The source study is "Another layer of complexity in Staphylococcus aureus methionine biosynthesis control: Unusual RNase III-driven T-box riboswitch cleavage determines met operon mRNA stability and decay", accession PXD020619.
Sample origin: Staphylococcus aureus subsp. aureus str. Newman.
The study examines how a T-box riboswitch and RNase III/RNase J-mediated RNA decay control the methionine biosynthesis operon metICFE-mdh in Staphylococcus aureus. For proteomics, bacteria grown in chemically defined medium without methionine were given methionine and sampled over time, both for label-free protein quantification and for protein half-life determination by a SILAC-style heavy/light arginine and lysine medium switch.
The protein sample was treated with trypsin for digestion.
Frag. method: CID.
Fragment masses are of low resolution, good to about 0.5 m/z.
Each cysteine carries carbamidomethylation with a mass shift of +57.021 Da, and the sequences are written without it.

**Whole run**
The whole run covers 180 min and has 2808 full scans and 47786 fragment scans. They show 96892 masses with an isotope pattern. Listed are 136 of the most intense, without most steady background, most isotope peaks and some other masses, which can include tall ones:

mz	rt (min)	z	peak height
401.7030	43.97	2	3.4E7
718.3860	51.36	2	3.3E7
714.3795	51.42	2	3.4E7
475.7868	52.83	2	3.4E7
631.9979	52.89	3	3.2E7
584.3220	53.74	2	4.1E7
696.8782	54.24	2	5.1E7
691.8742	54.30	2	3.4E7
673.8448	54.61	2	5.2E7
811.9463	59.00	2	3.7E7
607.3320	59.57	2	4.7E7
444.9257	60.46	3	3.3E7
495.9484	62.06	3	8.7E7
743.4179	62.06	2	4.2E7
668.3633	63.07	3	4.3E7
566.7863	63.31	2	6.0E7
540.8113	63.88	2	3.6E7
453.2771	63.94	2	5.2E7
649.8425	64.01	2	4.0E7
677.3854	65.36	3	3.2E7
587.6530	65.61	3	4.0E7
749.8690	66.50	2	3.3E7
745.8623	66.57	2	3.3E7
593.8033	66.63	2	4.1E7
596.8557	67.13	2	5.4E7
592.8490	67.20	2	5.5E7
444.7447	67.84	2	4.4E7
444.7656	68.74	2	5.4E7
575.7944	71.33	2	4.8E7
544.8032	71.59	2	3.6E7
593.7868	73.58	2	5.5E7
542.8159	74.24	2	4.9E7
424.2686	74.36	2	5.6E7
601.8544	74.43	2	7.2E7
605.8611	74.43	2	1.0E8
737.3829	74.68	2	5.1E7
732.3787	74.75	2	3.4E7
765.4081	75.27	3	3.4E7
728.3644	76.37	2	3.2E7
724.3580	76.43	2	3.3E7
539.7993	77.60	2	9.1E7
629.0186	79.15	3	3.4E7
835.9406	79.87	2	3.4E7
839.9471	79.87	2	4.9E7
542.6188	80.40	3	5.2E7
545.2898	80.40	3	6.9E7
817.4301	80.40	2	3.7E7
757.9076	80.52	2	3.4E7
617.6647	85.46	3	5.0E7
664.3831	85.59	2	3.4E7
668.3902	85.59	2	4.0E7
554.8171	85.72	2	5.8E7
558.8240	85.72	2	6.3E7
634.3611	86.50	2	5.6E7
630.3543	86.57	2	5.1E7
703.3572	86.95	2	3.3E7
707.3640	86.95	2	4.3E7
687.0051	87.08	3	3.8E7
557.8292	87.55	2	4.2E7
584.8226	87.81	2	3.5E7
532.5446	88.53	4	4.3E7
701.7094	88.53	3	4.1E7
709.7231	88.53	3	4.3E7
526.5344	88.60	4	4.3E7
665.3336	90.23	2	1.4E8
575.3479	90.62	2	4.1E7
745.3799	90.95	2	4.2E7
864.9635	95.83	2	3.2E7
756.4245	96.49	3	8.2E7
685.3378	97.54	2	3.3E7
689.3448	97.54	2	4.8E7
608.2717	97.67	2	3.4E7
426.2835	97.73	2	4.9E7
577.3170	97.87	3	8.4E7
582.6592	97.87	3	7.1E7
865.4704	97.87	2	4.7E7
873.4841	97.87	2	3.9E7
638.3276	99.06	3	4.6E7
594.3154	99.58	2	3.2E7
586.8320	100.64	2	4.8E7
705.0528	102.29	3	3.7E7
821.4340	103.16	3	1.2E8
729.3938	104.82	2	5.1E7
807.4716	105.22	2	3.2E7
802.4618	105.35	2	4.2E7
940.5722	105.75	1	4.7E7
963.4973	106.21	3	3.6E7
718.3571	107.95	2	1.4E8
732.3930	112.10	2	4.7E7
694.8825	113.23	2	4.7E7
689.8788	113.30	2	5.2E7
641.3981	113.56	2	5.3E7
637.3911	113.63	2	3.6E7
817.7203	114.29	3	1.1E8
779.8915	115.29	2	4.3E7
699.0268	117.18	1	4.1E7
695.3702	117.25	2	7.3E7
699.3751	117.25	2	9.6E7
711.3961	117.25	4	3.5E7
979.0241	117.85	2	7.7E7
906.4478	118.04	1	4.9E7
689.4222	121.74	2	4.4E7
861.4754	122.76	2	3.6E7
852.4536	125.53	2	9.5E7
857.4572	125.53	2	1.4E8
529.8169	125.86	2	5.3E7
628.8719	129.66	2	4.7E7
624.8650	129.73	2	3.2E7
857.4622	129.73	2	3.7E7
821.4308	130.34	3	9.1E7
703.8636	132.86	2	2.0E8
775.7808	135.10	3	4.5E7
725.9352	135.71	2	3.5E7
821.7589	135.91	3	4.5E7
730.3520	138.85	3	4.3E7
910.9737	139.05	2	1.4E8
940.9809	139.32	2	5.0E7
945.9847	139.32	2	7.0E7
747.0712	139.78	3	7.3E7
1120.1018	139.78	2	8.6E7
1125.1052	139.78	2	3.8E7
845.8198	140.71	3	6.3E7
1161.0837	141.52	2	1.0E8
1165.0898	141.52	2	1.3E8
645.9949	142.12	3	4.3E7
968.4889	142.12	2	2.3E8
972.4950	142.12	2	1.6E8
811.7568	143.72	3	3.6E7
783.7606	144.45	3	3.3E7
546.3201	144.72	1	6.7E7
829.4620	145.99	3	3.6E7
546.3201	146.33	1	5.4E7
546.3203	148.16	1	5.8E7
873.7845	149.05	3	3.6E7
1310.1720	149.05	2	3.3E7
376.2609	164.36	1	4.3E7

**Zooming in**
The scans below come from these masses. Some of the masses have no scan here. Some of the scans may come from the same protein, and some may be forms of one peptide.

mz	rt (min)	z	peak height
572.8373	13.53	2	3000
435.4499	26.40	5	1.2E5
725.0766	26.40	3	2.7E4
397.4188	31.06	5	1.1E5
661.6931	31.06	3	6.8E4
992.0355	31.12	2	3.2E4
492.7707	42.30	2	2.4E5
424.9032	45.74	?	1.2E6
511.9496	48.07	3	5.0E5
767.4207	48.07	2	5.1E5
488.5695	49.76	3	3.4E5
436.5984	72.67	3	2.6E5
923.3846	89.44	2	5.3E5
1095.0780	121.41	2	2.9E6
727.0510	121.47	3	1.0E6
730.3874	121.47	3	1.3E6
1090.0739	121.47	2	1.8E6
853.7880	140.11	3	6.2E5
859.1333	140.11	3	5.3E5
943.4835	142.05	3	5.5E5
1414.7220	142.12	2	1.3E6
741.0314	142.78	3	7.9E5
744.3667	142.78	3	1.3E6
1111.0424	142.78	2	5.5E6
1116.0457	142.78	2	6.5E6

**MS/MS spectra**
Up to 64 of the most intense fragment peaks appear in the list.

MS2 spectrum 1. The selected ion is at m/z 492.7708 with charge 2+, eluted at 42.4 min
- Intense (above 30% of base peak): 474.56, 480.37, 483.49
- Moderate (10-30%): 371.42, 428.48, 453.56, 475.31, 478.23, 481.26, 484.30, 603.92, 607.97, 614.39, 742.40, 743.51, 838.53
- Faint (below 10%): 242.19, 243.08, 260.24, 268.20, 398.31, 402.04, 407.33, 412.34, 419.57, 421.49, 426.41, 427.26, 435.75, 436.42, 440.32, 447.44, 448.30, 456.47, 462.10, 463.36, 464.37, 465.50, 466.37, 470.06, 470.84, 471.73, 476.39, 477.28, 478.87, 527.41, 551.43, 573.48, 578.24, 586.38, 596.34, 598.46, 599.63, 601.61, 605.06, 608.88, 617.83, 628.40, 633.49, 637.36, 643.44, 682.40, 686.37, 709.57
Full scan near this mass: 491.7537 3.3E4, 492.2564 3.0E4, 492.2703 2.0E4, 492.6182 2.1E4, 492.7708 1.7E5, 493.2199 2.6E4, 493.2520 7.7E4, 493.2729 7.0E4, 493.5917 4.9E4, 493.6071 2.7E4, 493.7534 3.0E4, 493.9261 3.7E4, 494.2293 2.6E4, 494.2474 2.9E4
Potential peptides:
1. AGLESTGIAR(+10.01)	99%
Source protein: Oxidoreductase (NWMN_1678, A0A0H3KH77)
Fragment assignments:
242.19 b3
371.42 b4
426.41 y4
440.32 b5-H2O
483.49 p-H2O^2
527.41 y5
598.46 b7-H2O
614.39 y6
838.53 y8-H2O

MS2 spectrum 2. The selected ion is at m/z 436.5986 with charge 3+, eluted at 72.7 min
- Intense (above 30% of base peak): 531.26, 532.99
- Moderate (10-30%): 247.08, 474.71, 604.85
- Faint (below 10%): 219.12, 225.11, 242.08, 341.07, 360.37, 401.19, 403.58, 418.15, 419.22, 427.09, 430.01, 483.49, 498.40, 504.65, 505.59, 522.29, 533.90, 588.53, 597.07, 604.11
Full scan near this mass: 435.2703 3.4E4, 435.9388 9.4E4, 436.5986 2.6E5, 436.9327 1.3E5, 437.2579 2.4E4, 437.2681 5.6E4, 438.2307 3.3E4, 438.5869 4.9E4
Potential peptides:
1. VFIIDSQALK(+8.01)R(+10.01)	99%
Source protein: Glycerol uptake operon antiterminator regulatory protein (glpP, A0A0H3K8F7)
Fragment assignments:
219.12 a2
247.08 b2
360.37 b3
474.71 y8^2
531.26 y9^2
588.53 b5
604.85 y10^2

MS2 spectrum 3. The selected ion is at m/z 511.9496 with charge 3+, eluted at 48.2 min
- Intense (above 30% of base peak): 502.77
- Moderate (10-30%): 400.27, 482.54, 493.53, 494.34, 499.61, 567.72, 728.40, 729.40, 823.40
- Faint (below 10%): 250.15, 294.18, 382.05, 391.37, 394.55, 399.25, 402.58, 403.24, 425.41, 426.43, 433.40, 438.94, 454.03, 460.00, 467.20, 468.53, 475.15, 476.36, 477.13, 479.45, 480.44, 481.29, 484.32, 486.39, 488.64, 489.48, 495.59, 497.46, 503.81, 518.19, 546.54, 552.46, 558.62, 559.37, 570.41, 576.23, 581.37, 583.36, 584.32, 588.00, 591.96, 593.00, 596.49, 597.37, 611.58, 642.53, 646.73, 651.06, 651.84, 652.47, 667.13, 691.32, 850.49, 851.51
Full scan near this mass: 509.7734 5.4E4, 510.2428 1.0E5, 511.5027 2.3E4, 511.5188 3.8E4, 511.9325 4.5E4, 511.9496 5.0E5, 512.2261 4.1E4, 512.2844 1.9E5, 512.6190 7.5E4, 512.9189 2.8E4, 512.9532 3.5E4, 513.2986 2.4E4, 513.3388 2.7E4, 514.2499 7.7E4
Potential peptides:
1. EK(+8.01)SNEGVIVAVGTGR(+10.01)	99%
Source protein: Co-chaperonin GroES (groES, A6QIM8)
Fragment assignments:
400.27 y4
467.20 b4
567.72 b11^2
570.41 y6

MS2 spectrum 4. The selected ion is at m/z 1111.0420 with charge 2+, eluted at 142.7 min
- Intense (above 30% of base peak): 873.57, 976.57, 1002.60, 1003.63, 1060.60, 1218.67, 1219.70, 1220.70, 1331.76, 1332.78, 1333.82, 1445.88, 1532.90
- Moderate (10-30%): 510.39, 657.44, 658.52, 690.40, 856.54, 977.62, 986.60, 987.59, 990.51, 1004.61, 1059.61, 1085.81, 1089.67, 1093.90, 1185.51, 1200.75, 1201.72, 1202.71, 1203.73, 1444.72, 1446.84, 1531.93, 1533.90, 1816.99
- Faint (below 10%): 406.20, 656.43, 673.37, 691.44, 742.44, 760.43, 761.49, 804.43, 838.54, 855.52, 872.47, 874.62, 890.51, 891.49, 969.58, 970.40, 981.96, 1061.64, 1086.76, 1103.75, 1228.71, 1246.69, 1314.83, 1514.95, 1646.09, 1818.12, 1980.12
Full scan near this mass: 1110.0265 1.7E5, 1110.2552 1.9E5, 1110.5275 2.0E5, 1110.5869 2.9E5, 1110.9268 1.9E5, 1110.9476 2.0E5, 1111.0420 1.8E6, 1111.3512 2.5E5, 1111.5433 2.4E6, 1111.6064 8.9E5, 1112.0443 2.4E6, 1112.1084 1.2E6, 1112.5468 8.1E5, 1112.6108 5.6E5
Potential peptides:
1. NQYGNLSLLDTPTFFFGMR	99%
Source protein: Pyruvate carboxylase (pycA, A0A0H3JRU9)
Fragment assignments:
406.20 b3
510.39 y4
657.44 y5
673.37 b6-NH3
690.40 b6
691.44 b6+i
760.43 b7-NH3
804.43 y6
872.47 b8-H2O
873.57 b8-NH3
874.62 b8-NH3+i
890.51 b8
986.60 b9-NH3
987.59 b9-NH3+i
1002.60 y8
1003.63 b9
1004.61 b9+i
1103.75 y9
1201.72 b11-H2O
1202.71 b11-NH3
1203.73 b11-NH3+i
1218.67 y10
1219.70 b11
1220.70 b11+i
1314.83 y11-NH3
1331.76 y11
1444.72 y12
1531.93 y13

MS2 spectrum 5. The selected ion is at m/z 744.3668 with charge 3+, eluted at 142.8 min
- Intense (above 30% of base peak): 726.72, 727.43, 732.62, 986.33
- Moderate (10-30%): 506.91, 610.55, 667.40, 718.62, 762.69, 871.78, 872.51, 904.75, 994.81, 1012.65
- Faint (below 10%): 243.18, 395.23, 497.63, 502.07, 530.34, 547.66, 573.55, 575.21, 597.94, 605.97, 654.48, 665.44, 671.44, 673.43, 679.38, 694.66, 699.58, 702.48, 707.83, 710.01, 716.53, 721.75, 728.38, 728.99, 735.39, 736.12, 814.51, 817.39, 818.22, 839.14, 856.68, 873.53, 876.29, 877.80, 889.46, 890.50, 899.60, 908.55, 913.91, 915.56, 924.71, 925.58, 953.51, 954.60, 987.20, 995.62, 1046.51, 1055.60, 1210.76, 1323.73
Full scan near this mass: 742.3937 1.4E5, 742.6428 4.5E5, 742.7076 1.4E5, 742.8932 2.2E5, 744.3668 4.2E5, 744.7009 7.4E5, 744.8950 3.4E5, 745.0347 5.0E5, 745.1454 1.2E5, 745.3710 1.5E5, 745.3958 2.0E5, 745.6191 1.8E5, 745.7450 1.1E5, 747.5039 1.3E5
Against scan 4, the neutral mass is about 10.01 Da heavier. Recurring here: that scan's b8. Shifted by that mass: scan 4's y5 to 667.40, y6 to 814.51, y8 to 1012.65.
Potential peptides:
1. NQYGNLSLLDTPTFFFGMR(+10.01)	90%
Source protein: Pyruvate carboxylase (pycA, A0A0H3JRU9)
Fragment assignments:
243.18 b2
506.91 y8^2
605.97 y10-H2O^2
610.55 b11^2
667.40 y5
671.44 y11^2
673.43 b6-NH3
727.43 y12^2
762.69 y13-H2O^2
814.51 y6
856.68 b15^2
872.51 b8-H2O
890.50 b8
904.75 y16-H2O^2
913.91 y16^2
915.56 y7
986.33 y17-H2O^2
994.81 y17^2
1012.65 y8

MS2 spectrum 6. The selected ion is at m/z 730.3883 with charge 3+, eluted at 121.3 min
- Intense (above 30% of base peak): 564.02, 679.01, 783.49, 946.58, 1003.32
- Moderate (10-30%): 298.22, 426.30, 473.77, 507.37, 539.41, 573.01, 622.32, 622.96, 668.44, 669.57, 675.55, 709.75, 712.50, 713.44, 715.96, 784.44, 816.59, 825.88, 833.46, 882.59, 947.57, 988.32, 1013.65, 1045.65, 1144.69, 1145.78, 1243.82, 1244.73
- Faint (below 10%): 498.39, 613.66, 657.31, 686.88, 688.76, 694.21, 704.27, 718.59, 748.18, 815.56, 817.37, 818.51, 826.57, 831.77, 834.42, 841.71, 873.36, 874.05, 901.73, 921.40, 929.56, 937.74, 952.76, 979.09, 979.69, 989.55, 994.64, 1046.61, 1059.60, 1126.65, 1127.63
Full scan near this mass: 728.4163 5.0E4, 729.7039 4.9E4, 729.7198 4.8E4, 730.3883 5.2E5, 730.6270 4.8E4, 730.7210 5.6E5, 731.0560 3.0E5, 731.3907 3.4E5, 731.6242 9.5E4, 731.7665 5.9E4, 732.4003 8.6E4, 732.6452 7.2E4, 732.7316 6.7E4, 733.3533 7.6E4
Potential peptides:
1. TIAQNFGTPTIVYDELQIR(+10.01)	99%
Source protein: Diaminopimelate decarboxylase (lysA, A0A0H3KCP4)
Fragment assignments:
298.22 y2
426.30 y3
473.77 y7^2
507.37 b10-H2O^2
539.41 y4
564.02 b11-H2O^2
573.01 b11^2
622.32 b12^2
657.31 b6-H2O
668.44 y5
675.55 b6
679.01 y11^2
704.27 b13^2
783.49 y6
784.44 y6+i
815.56 b8-H2O
825.88 b15^2
831.77 y14^2
833.46 b8
834.42 b8+i
882.59 b16^2
929.56 y7-NH3
937.74 b17-H2O^2
946.58 y7
947.57 y7+i
952.76 y16^2
979.09 y17-H2O^2
988.32 y17^2
1003.32 b18^2
1045.65 y8
1046.61 y8+i
1126.65 b11-H2O
1127.63 b11-NH3
1144.69 b11
1145.78 b11+i
1243.82 b12
1244.73 b12+i

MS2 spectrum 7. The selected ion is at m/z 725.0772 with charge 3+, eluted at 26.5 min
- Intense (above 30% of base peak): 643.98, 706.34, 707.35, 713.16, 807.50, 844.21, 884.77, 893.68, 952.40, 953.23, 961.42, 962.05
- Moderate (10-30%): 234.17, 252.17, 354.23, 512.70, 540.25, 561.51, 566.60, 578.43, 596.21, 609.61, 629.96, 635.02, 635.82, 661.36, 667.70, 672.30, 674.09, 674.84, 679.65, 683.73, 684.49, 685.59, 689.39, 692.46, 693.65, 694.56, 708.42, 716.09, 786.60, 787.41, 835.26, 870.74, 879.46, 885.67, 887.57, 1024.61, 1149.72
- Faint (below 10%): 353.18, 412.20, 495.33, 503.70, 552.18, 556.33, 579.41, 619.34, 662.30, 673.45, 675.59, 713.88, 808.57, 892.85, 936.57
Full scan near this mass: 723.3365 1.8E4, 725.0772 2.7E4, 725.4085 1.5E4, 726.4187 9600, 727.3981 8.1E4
Potential peptides:
1. R(+10.01)IYIK(+8.01)DENVHTNANVK(+8.01)PK(+8.01)	99%
Source protein: Pyruvate carboxylase (pycA, A0A0H3JRU9)
Fragment assignments:
234.17 y2-H2O
252.17 y2
512.70 y9^2
540.25 y14^3
556.33 b4
619.34 y11^2
635.02 b10-H2O^2
643.98 b10^2
672.30 y6
685.59 b11-H2O^2
692.46 b5
786.60 y7
787.41 y7+i
807.50 b6
808.57 b6+i
844.21 b14^2
884.77 b15-H2O^2
887.57 y8
893.68 b15^2
936.57 b7
961.42 b16^2
1024.61 y9
1149.72 b9

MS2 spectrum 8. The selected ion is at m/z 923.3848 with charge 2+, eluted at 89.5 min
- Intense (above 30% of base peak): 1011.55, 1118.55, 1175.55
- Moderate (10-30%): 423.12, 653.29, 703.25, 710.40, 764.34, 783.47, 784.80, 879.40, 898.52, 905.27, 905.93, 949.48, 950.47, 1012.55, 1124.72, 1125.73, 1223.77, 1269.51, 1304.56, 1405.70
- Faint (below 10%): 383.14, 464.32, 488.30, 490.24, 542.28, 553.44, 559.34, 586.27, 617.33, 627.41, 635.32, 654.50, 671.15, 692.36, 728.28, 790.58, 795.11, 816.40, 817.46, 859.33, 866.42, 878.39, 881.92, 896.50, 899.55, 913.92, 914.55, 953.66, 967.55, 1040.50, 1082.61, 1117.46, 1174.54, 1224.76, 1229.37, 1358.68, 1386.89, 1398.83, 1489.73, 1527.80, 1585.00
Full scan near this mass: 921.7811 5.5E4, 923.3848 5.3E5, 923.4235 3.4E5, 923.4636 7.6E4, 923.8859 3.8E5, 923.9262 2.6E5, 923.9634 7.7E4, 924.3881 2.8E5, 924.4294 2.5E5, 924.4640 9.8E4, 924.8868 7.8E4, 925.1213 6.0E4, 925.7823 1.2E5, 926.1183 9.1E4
Potential peptides:
1. GGYYTEGPAADFEMGDR(+10.01)	99%
Source protein: FMN-dependent NADH:quinone oxidoreductase (azoR, Q932K5)
Fragment assignments:
423.12 b4-H2O
488.30 y4
542.28 b5
617.33 y5
653.29 b6-H2O
703.25 y13^2
710.40 b7-H2O
728.28 b7
764.34 y6
784.80 y14^2
866.42 y15^2
878.39 b9-H2O
879.40 y7
896.50 b9
914.55 p-H2O^2
949.48 b10-H2O
950.47 y8
967.55 b10
1082.61 b11
1118.55 y10
1175.55 y11
1304.56 y12
1358.68 b13
1405.70 y13
1489.73 b14

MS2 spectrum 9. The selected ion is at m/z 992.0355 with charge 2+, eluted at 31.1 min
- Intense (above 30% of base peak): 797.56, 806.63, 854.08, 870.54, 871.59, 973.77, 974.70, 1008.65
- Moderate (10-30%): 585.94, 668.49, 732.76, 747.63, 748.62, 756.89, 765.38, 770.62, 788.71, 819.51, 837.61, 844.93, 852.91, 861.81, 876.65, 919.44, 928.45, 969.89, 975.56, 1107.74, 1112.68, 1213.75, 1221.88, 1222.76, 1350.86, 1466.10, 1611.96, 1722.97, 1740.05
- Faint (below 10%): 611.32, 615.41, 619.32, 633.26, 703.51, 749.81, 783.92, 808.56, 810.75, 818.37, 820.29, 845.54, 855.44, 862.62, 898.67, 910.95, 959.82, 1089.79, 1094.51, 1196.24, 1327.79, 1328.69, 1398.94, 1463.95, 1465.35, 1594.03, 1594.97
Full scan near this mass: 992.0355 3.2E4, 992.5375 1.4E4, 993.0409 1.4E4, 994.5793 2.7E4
Potential peptides:
1. IYIKDENVHTNANVKPK	99%
Source protein: Pyruvate carboxylase (pycA, A0A0H3JRU9)
Fragment assignments:
611.32 y11^2
615.41 b5-H2O
770.62 y7
788.71 y14-H2O^2
797.56 y14^2
806.63 b14^2
854.08 y15^2
870.54 b15^2
871.59 y8
876.65 b7
1008.65 y9
1089.79 y10-H2O
1107.74 y10
1112.68 b9
1213.75 b10
1221.88 y11
1222.76 y11+i
1327.79 b11
1328.69 b11+i
1350.86 y12
1398.94 b12
1594.03 y14
1594.97 y14+i
1611.96 b14
1722.97 b15-NH3
1740.05 b15

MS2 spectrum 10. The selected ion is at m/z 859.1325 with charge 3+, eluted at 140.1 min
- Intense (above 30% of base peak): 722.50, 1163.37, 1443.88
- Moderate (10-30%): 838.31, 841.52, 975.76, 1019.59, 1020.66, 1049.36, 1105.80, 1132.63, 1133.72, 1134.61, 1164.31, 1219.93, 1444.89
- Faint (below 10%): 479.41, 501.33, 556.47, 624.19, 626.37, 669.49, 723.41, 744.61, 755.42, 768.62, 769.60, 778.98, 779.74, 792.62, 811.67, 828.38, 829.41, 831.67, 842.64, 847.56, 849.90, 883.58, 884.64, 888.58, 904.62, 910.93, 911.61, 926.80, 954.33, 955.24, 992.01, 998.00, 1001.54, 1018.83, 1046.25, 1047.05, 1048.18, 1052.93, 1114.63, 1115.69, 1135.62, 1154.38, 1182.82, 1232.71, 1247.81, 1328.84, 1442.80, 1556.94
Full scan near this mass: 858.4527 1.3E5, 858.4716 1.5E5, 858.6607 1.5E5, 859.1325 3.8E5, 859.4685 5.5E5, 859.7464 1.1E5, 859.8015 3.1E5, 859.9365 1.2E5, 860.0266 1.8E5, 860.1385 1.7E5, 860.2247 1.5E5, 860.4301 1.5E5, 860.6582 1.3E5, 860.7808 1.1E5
Potential peptides:
1. HIDLFETYIPVIDK(+8.01)DVLTGWGK(+8.01)	99%
Source protein: FMN-dependent NADH:quinone oxidoreductase (azoR, Q932K5)
Fragment assignments:
479.41 b4
556.47 y5
626.37 b5
669.49 y6
722.50 y13^2
755.42 b6
768.62 y7
883.58 y8
884.64 y8+i
904.62 b15^2
975.76 y17^2
1019.59 y9
1020.66 y9+i
1049.36 y18^2
1105.80 y19^2
1114.63 b9-H2O
1115.69 b9-H2O+i
1132.63 b9
1133.72 b9+i
1154.38 y20-H2O^2
1163.37 y20^2
1182.82 b20^2
1219.93 y21^2
1247.81 y11
1443.88 y13
1444.89 y13+i

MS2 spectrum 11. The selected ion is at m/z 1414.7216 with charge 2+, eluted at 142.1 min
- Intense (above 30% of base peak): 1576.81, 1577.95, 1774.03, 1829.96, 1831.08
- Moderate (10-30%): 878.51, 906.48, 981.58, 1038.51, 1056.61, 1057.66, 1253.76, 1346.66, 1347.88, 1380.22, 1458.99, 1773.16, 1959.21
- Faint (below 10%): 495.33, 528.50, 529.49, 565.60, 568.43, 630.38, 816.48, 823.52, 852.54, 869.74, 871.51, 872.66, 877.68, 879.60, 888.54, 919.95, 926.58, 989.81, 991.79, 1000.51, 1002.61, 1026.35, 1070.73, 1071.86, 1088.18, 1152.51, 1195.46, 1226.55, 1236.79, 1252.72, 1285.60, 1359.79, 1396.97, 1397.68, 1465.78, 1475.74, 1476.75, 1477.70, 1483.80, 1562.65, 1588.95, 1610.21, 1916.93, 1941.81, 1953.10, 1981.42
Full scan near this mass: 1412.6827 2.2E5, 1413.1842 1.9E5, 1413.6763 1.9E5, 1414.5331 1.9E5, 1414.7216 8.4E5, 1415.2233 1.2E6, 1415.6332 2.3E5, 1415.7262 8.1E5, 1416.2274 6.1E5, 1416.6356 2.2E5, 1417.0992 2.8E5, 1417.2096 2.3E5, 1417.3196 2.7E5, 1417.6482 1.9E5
Potential peptides:
1. ELLEEEQQGPVTEQDIISYVLYPK(+8.01)	90%
Source protein: Pyruvate carboxylase (pycA, A0A0H3JRU9)
Fragment assignments:
528.50 y4
871.51 b7
906.48 y16-H2O^2
981.58 b8-H2O
1038.51 b9-H2O
1056.61 b9
1252.72 b11
1346.66 y11
1465.78 b13-NH3
1475.74 y12
1576.81 y13
1577.95 y13+i
1773.16 y15
1829.96 y16
1831.08 y16+i

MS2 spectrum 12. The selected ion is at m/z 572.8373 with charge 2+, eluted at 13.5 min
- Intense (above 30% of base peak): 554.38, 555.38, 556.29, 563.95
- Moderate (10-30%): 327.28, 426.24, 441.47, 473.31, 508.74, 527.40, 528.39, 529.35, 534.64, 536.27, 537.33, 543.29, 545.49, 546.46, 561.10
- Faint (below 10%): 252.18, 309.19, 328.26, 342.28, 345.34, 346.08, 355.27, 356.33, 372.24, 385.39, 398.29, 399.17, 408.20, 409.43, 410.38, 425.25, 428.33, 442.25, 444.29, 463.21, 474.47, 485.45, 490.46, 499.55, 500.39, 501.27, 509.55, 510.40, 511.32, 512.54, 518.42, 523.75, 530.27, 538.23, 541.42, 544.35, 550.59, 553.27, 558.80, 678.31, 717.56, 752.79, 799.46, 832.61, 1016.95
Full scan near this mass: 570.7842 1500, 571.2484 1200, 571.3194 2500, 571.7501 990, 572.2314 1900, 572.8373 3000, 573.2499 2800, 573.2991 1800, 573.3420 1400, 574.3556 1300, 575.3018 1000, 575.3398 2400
Potential peptides:
1. KAIDKVQQSK	98%
Source protein: Diaminopimelate decarboxylase (lysA, A0A0H3KCP4)
Fragment assignments:
410.38 b4-H2O
428.33 b4
473.31 y8^2 or y4-NH3
490.46 y4
508.74 y9^2
528.39 a5
563.95 p-H2O^2
717.56 y6
832.61 y7

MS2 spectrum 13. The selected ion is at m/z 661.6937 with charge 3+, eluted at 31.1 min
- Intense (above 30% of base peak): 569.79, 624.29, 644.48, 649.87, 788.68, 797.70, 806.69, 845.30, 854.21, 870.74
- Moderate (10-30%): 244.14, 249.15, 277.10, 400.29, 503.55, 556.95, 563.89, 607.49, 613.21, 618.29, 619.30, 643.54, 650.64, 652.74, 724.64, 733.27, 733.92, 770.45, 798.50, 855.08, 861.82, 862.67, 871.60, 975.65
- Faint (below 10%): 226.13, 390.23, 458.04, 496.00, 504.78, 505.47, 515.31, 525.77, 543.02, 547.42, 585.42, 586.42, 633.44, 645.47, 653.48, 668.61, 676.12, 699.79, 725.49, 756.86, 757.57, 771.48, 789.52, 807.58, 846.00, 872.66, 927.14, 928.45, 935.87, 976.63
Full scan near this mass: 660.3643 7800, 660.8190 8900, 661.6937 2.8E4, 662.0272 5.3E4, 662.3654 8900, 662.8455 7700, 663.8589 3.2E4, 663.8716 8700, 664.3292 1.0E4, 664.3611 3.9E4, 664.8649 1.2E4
Same neutral mass as scan 9, in a different charge state and at about the same time. Shared peaks include scan 9's b14^2, b15^2, y7, y14^2 and y15^2.
Potential peptides:
1. IYIKDENVHTNANVKPK	99%
Source protein: Pyruvate carboxylase (pycA, A0A0H3JRU9)
Fragment assignments:
226.13 y2-H2O
244.14 y2
249.15 a2
277.10 b2
390.23 b3
496.00 y9-H2O^2
556.95 b9^2
569.79 y15^3
585.42 y5
607.49 b10^2
613.21 b16^3
624.29 y16^3
633.44 b5
676.12 y12^2
699.79 b12^2
733.27 y13^2
756.86 b13^2
770.45 y7
771.48 y7+i
797.70 y14^2
806.69 b14^2
854.21 y15^2
870.74 b15^2
935.87 y16^2
975.65 b8
976.63 b8+i

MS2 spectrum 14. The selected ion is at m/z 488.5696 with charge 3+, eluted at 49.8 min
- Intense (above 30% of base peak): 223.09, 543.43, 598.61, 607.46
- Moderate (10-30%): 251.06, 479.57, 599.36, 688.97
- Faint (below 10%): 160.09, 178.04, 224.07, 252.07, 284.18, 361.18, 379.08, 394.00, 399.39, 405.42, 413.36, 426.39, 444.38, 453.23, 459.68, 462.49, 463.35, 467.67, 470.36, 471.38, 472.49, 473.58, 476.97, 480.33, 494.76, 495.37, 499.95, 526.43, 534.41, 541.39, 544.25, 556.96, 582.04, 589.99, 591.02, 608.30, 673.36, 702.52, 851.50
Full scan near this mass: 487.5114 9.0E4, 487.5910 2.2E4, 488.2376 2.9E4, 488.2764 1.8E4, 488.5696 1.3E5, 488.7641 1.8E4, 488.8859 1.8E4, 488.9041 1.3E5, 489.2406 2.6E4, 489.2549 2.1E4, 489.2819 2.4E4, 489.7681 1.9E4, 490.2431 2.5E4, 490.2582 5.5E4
Potential peptides:
1. SYQPHYFQEVR(+10.01)	99%
Source protein: Cytidine deaminase (NWMN_1471, A0A0H3K8E4)
Fragment assignments:
223.09 a2
251.06 b2
284.18 y2
379.08 b3
405.42 y9^3
413.36 y3
426.39 y6^2
459.68 y10^3
494.76 y7^2
534.41 y8-H2O^2
541.39 y4
543.43 y8^2
591.02 b9^2
607.46 y9^2
688.97 y10^2

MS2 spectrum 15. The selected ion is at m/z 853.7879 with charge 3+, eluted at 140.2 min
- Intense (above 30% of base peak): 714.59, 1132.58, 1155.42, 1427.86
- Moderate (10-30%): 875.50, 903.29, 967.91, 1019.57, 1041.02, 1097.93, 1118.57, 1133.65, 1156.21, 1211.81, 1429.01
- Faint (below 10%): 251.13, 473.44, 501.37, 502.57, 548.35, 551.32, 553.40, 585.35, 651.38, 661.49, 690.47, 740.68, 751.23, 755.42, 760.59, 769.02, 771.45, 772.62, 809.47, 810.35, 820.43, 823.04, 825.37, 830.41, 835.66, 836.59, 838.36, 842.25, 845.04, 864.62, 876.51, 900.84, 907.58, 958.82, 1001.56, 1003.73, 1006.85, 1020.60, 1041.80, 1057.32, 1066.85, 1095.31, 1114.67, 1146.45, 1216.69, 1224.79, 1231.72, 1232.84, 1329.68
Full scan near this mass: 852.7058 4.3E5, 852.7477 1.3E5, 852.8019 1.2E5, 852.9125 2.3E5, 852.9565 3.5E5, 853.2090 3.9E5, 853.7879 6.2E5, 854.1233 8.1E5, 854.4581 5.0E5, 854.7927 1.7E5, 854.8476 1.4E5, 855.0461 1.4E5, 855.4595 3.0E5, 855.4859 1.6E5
Compared with scan 10, this peptide measures about 16.03 Da lighter. Recurring here: scan 10's b6 and b9. Shifted by that mass, divided by the ion's charge: that scan's y9 to 1003.73, y11 to 1231.72, y13 to 1427.86, y13^2 to 714.59, y17^2 to 967.91.
Potential peptides:
1. HIDLFETYIPVIDKDVLTGWGK	99%
Source protein: FMN-dependent NADH:quinone oxidoreductase (azoR, Q932K5)
Fragment assignments:
251.13 b2
548.35 y5
661.49 y6
714.59 y13^2
755.42 b6
760.59 y7
838.36 b7-H2O
875.50 y8
876.51 y8+i
903.29 y16^2
967.91 y17^2
1001.56 b8-H2O
1003.73 y9
1019.57 b8
1020.60 b8+i
1041.02 y18^2
1057.32 b18^2
1097.93 y19^2
1114.67 b9-H2O
1118.57 y10
1132.58 b9
1133.65 b9+i
1155.42 y20^2
1211.81 y21^2
1231.72 y11
1232.84 y11+i
1427.86 y13
1429.01 y13+i

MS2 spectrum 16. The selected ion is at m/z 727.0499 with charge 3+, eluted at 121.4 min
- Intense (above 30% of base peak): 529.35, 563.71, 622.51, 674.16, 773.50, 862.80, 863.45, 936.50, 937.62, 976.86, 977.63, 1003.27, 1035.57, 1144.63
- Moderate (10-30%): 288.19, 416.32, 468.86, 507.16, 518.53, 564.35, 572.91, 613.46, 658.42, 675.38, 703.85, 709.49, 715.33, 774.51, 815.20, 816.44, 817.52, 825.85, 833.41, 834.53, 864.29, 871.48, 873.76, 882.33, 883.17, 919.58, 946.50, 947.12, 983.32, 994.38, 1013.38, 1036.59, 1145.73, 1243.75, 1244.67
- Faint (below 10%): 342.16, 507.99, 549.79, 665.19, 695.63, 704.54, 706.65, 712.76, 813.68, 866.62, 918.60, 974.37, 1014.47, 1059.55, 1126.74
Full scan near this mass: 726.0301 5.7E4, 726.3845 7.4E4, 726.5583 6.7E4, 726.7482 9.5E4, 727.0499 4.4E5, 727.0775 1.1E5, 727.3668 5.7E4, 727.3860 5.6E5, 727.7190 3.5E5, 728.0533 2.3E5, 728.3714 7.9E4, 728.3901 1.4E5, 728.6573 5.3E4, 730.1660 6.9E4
Against scan 6, this peptide measures about 10.02 Da lighter. Recurring here: scan 6's b8, b11, b11^2, b12, b12^2, b13^2, b15^2 and b18^2. Shifted by that mass: that scan's y2 to 288.19, y3 to 416.32, y4 to 529.35, y5 to 658.42, y6 to 773.50.
Potential peptides:
1. TIAQNFGTPTIVYDELQIR	99%
Source protein: Diaminopimelate decarboxylase (lysA, A0A0H3KCP4)
Fragment assignments:
288.19 y2
416.32 y3
468.86 y7^2
518.53 y8^2
529.35 y4
572.91 b11^2
613.46 b12-H2O^2
622.51 b12^2
658.42 y5
674.16 y11^2
703.85 b13^2
773.50 y6
774.51 y6+i
816.44 b8-NH3
817.52 b8-NH3+i
825.85 b15^2
833.41 b8
834.53 b8+i
936.50 y7
937.62 y7+i
946.50 b17^2
983.32 y17^2
1003.27 b18^2
1035.57 y8
1036.59 y8+i
1144.63 b11
1145.73 b11+i
1243.75 b12
1244.67 b12+i

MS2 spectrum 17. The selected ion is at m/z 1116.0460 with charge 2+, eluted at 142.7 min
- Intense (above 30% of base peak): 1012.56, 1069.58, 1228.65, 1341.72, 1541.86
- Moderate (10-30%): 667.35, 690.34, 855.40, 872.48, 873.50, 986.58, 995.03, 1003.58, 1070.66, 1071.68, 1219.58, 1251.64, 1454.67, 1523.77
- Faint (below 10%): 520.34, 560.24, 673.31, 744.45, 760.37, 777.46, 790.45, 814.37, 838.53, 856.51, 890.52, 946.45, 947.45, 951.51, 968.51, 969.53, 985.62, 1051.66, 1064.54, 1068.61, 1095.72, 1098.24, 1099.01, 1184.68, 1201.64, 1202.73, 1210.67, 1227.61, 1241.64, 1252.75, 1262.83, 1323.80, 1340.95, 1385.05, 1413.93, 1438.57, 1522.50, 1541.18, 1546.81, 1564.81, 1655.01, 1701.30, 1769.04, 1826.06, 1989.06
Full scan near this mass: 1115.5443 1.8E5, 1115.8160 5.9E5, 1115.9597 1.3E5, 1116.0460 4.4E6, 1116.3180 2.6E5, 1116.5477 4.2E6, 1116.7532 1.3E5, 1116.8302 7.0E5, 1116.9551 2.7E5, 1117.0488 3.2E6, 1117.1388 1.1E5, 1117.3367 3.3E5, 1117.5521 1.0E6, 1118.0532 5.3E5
Same neutral mass as scan 5, in a different charge state and at about the same time. The peaks in common include that scan's b8, y5, y6, y8 and y17^2.
Potential peptides:
1. NQYGNLSLLDTPTFFFGMR(+10.01)	99%
Source protein: Pyruvate carboxylase (pycA, A0A0H3JRU9)
Fragment assignments:
520.34 y4
560.24 b5-NH3
667.35 y5
673.31 b6-NH3
690.34 b6
760.37 b7-NH3
777.46 b7
814.37 y6
872.48 b8-H2O
873.50 b8-NH3
890.52 b8
985.62 b9-H2O
986.58 b9-NH3
995.03 y17^2
1003.58 b9
1012.56 y8
1095.72 y9-H2O
1201.64 b11-H2O
1202.73 b11-NH3
1210.67 y10-H2O
1219.58 b11
1228.65 y10
1323.80 y11-H2O
1341.72 y11
1454.67 y12
1523.77 y13-H2O
1541.86 y13
1546.81 b14-H2O
1564.81 b14
1655.01 y14
1769.04 y15
1826.06 y16
1989.06 y17

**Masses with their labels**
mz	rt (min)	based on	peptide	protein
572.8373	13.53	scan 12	KAIDKVQQSK	lysA
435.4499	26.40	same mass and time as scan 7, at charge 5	R(+10.01)IYIK(+8.01)DENVHTNANVK(+8.01)PK(+8.01)	pycA
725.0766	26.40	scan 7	R(+10.01)IYIK(+8.01)DENVHTNANVK(+8.01)PK(+8.01)	pycA
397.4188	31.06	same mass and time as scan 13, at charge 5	IYIKDENVHTNANVKPK	pycA
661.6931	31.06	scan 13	IYIKDENVHTNANVKPK	pycA
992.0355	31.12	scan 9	IYIKDENVHTNANVKPK	pycA
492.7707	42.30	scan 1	AGLESTGIAR(+10.01)	Oxidoreductase (A0A0H3KH77)
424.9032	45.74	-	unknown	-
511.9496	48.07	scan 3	EK(+8.01)SNEGVIVAVGTGR(+10.01)	groES
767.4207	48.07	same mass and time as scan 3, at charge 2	EK(+8.01)SNEGVIVAVGTGR(+10.01)	groES
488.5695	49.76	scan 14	SYQPHYFQEVR(+10.01)	Cytidine deaminase (A0A0H3K8E4)
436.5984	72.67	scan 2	VFIIDSQALK(+8.01)R(+10.01)	glpP
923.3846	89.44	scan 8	GGYYTEGPAADFEMGDR(+10.01)	azoR
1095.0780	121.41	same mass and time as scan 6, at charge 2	TIAQNFGTPTIVYDELQIR(+10.01)	lysA
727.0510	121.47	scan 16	TIAQNFGTPTIVYDELQIR	lysA
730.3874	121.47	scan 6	TIAQNFGTPTIVYDELQIR(+10.01)	lysA
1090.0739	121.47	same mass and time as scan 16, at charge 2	TIAQNFGTPTIVYDELQIR	lysA
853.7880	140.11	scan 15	HIDLFETYIPVIDKDVLTGWGK	azoR
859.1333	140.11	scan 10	HIDLFETYIPVIDK(+8.01)DVLTGWGK(+8.01)	azoR
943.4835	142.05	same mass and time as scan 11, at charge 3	ELLEEEQQGPVTEQDIISYVLYPK(+8.01)	pycA
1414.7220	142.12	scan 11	ELLEEEQQGPVTEQDIISYVLYPK(+8.01)	pycA
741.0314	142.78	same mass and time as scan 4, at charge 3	NQYGNLSLLDTPTFFFGMR	pycA
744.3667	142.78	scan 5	NQYGNLSLLDTPTFFFGMR(+10.01)	pycA
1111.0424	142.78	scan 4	NQYGNLSLLDTPTFFFGMR	pycA
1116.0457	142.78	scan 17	NQYGNLSLLDTPTFFFGMR(+10.01)	pycA

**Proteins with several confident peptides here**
- Scans 4, 5, 7, 9, 11, 13 and 17: 4 peptides of Pyruvate carboxylase (pycA, A0A0H3JRU9). These scans cover residues 960-983, 993-1011 and 1054-1071 of its 1150 residues.
- Scans 6, 12 and 16: 2 peptides of Diaminopimelate decarboxylase (lysA, A0A0H3KCP4). These scans cover residues 20-38 and 181-190 of its 421 residues.
- Scans 8, 10 and 15: 2 peptides of FMN-dependent NADH:quinone oxidoreductase (azoR, Q932K5). These scans cover residues 41-62 and 145-161 of its 208 residues.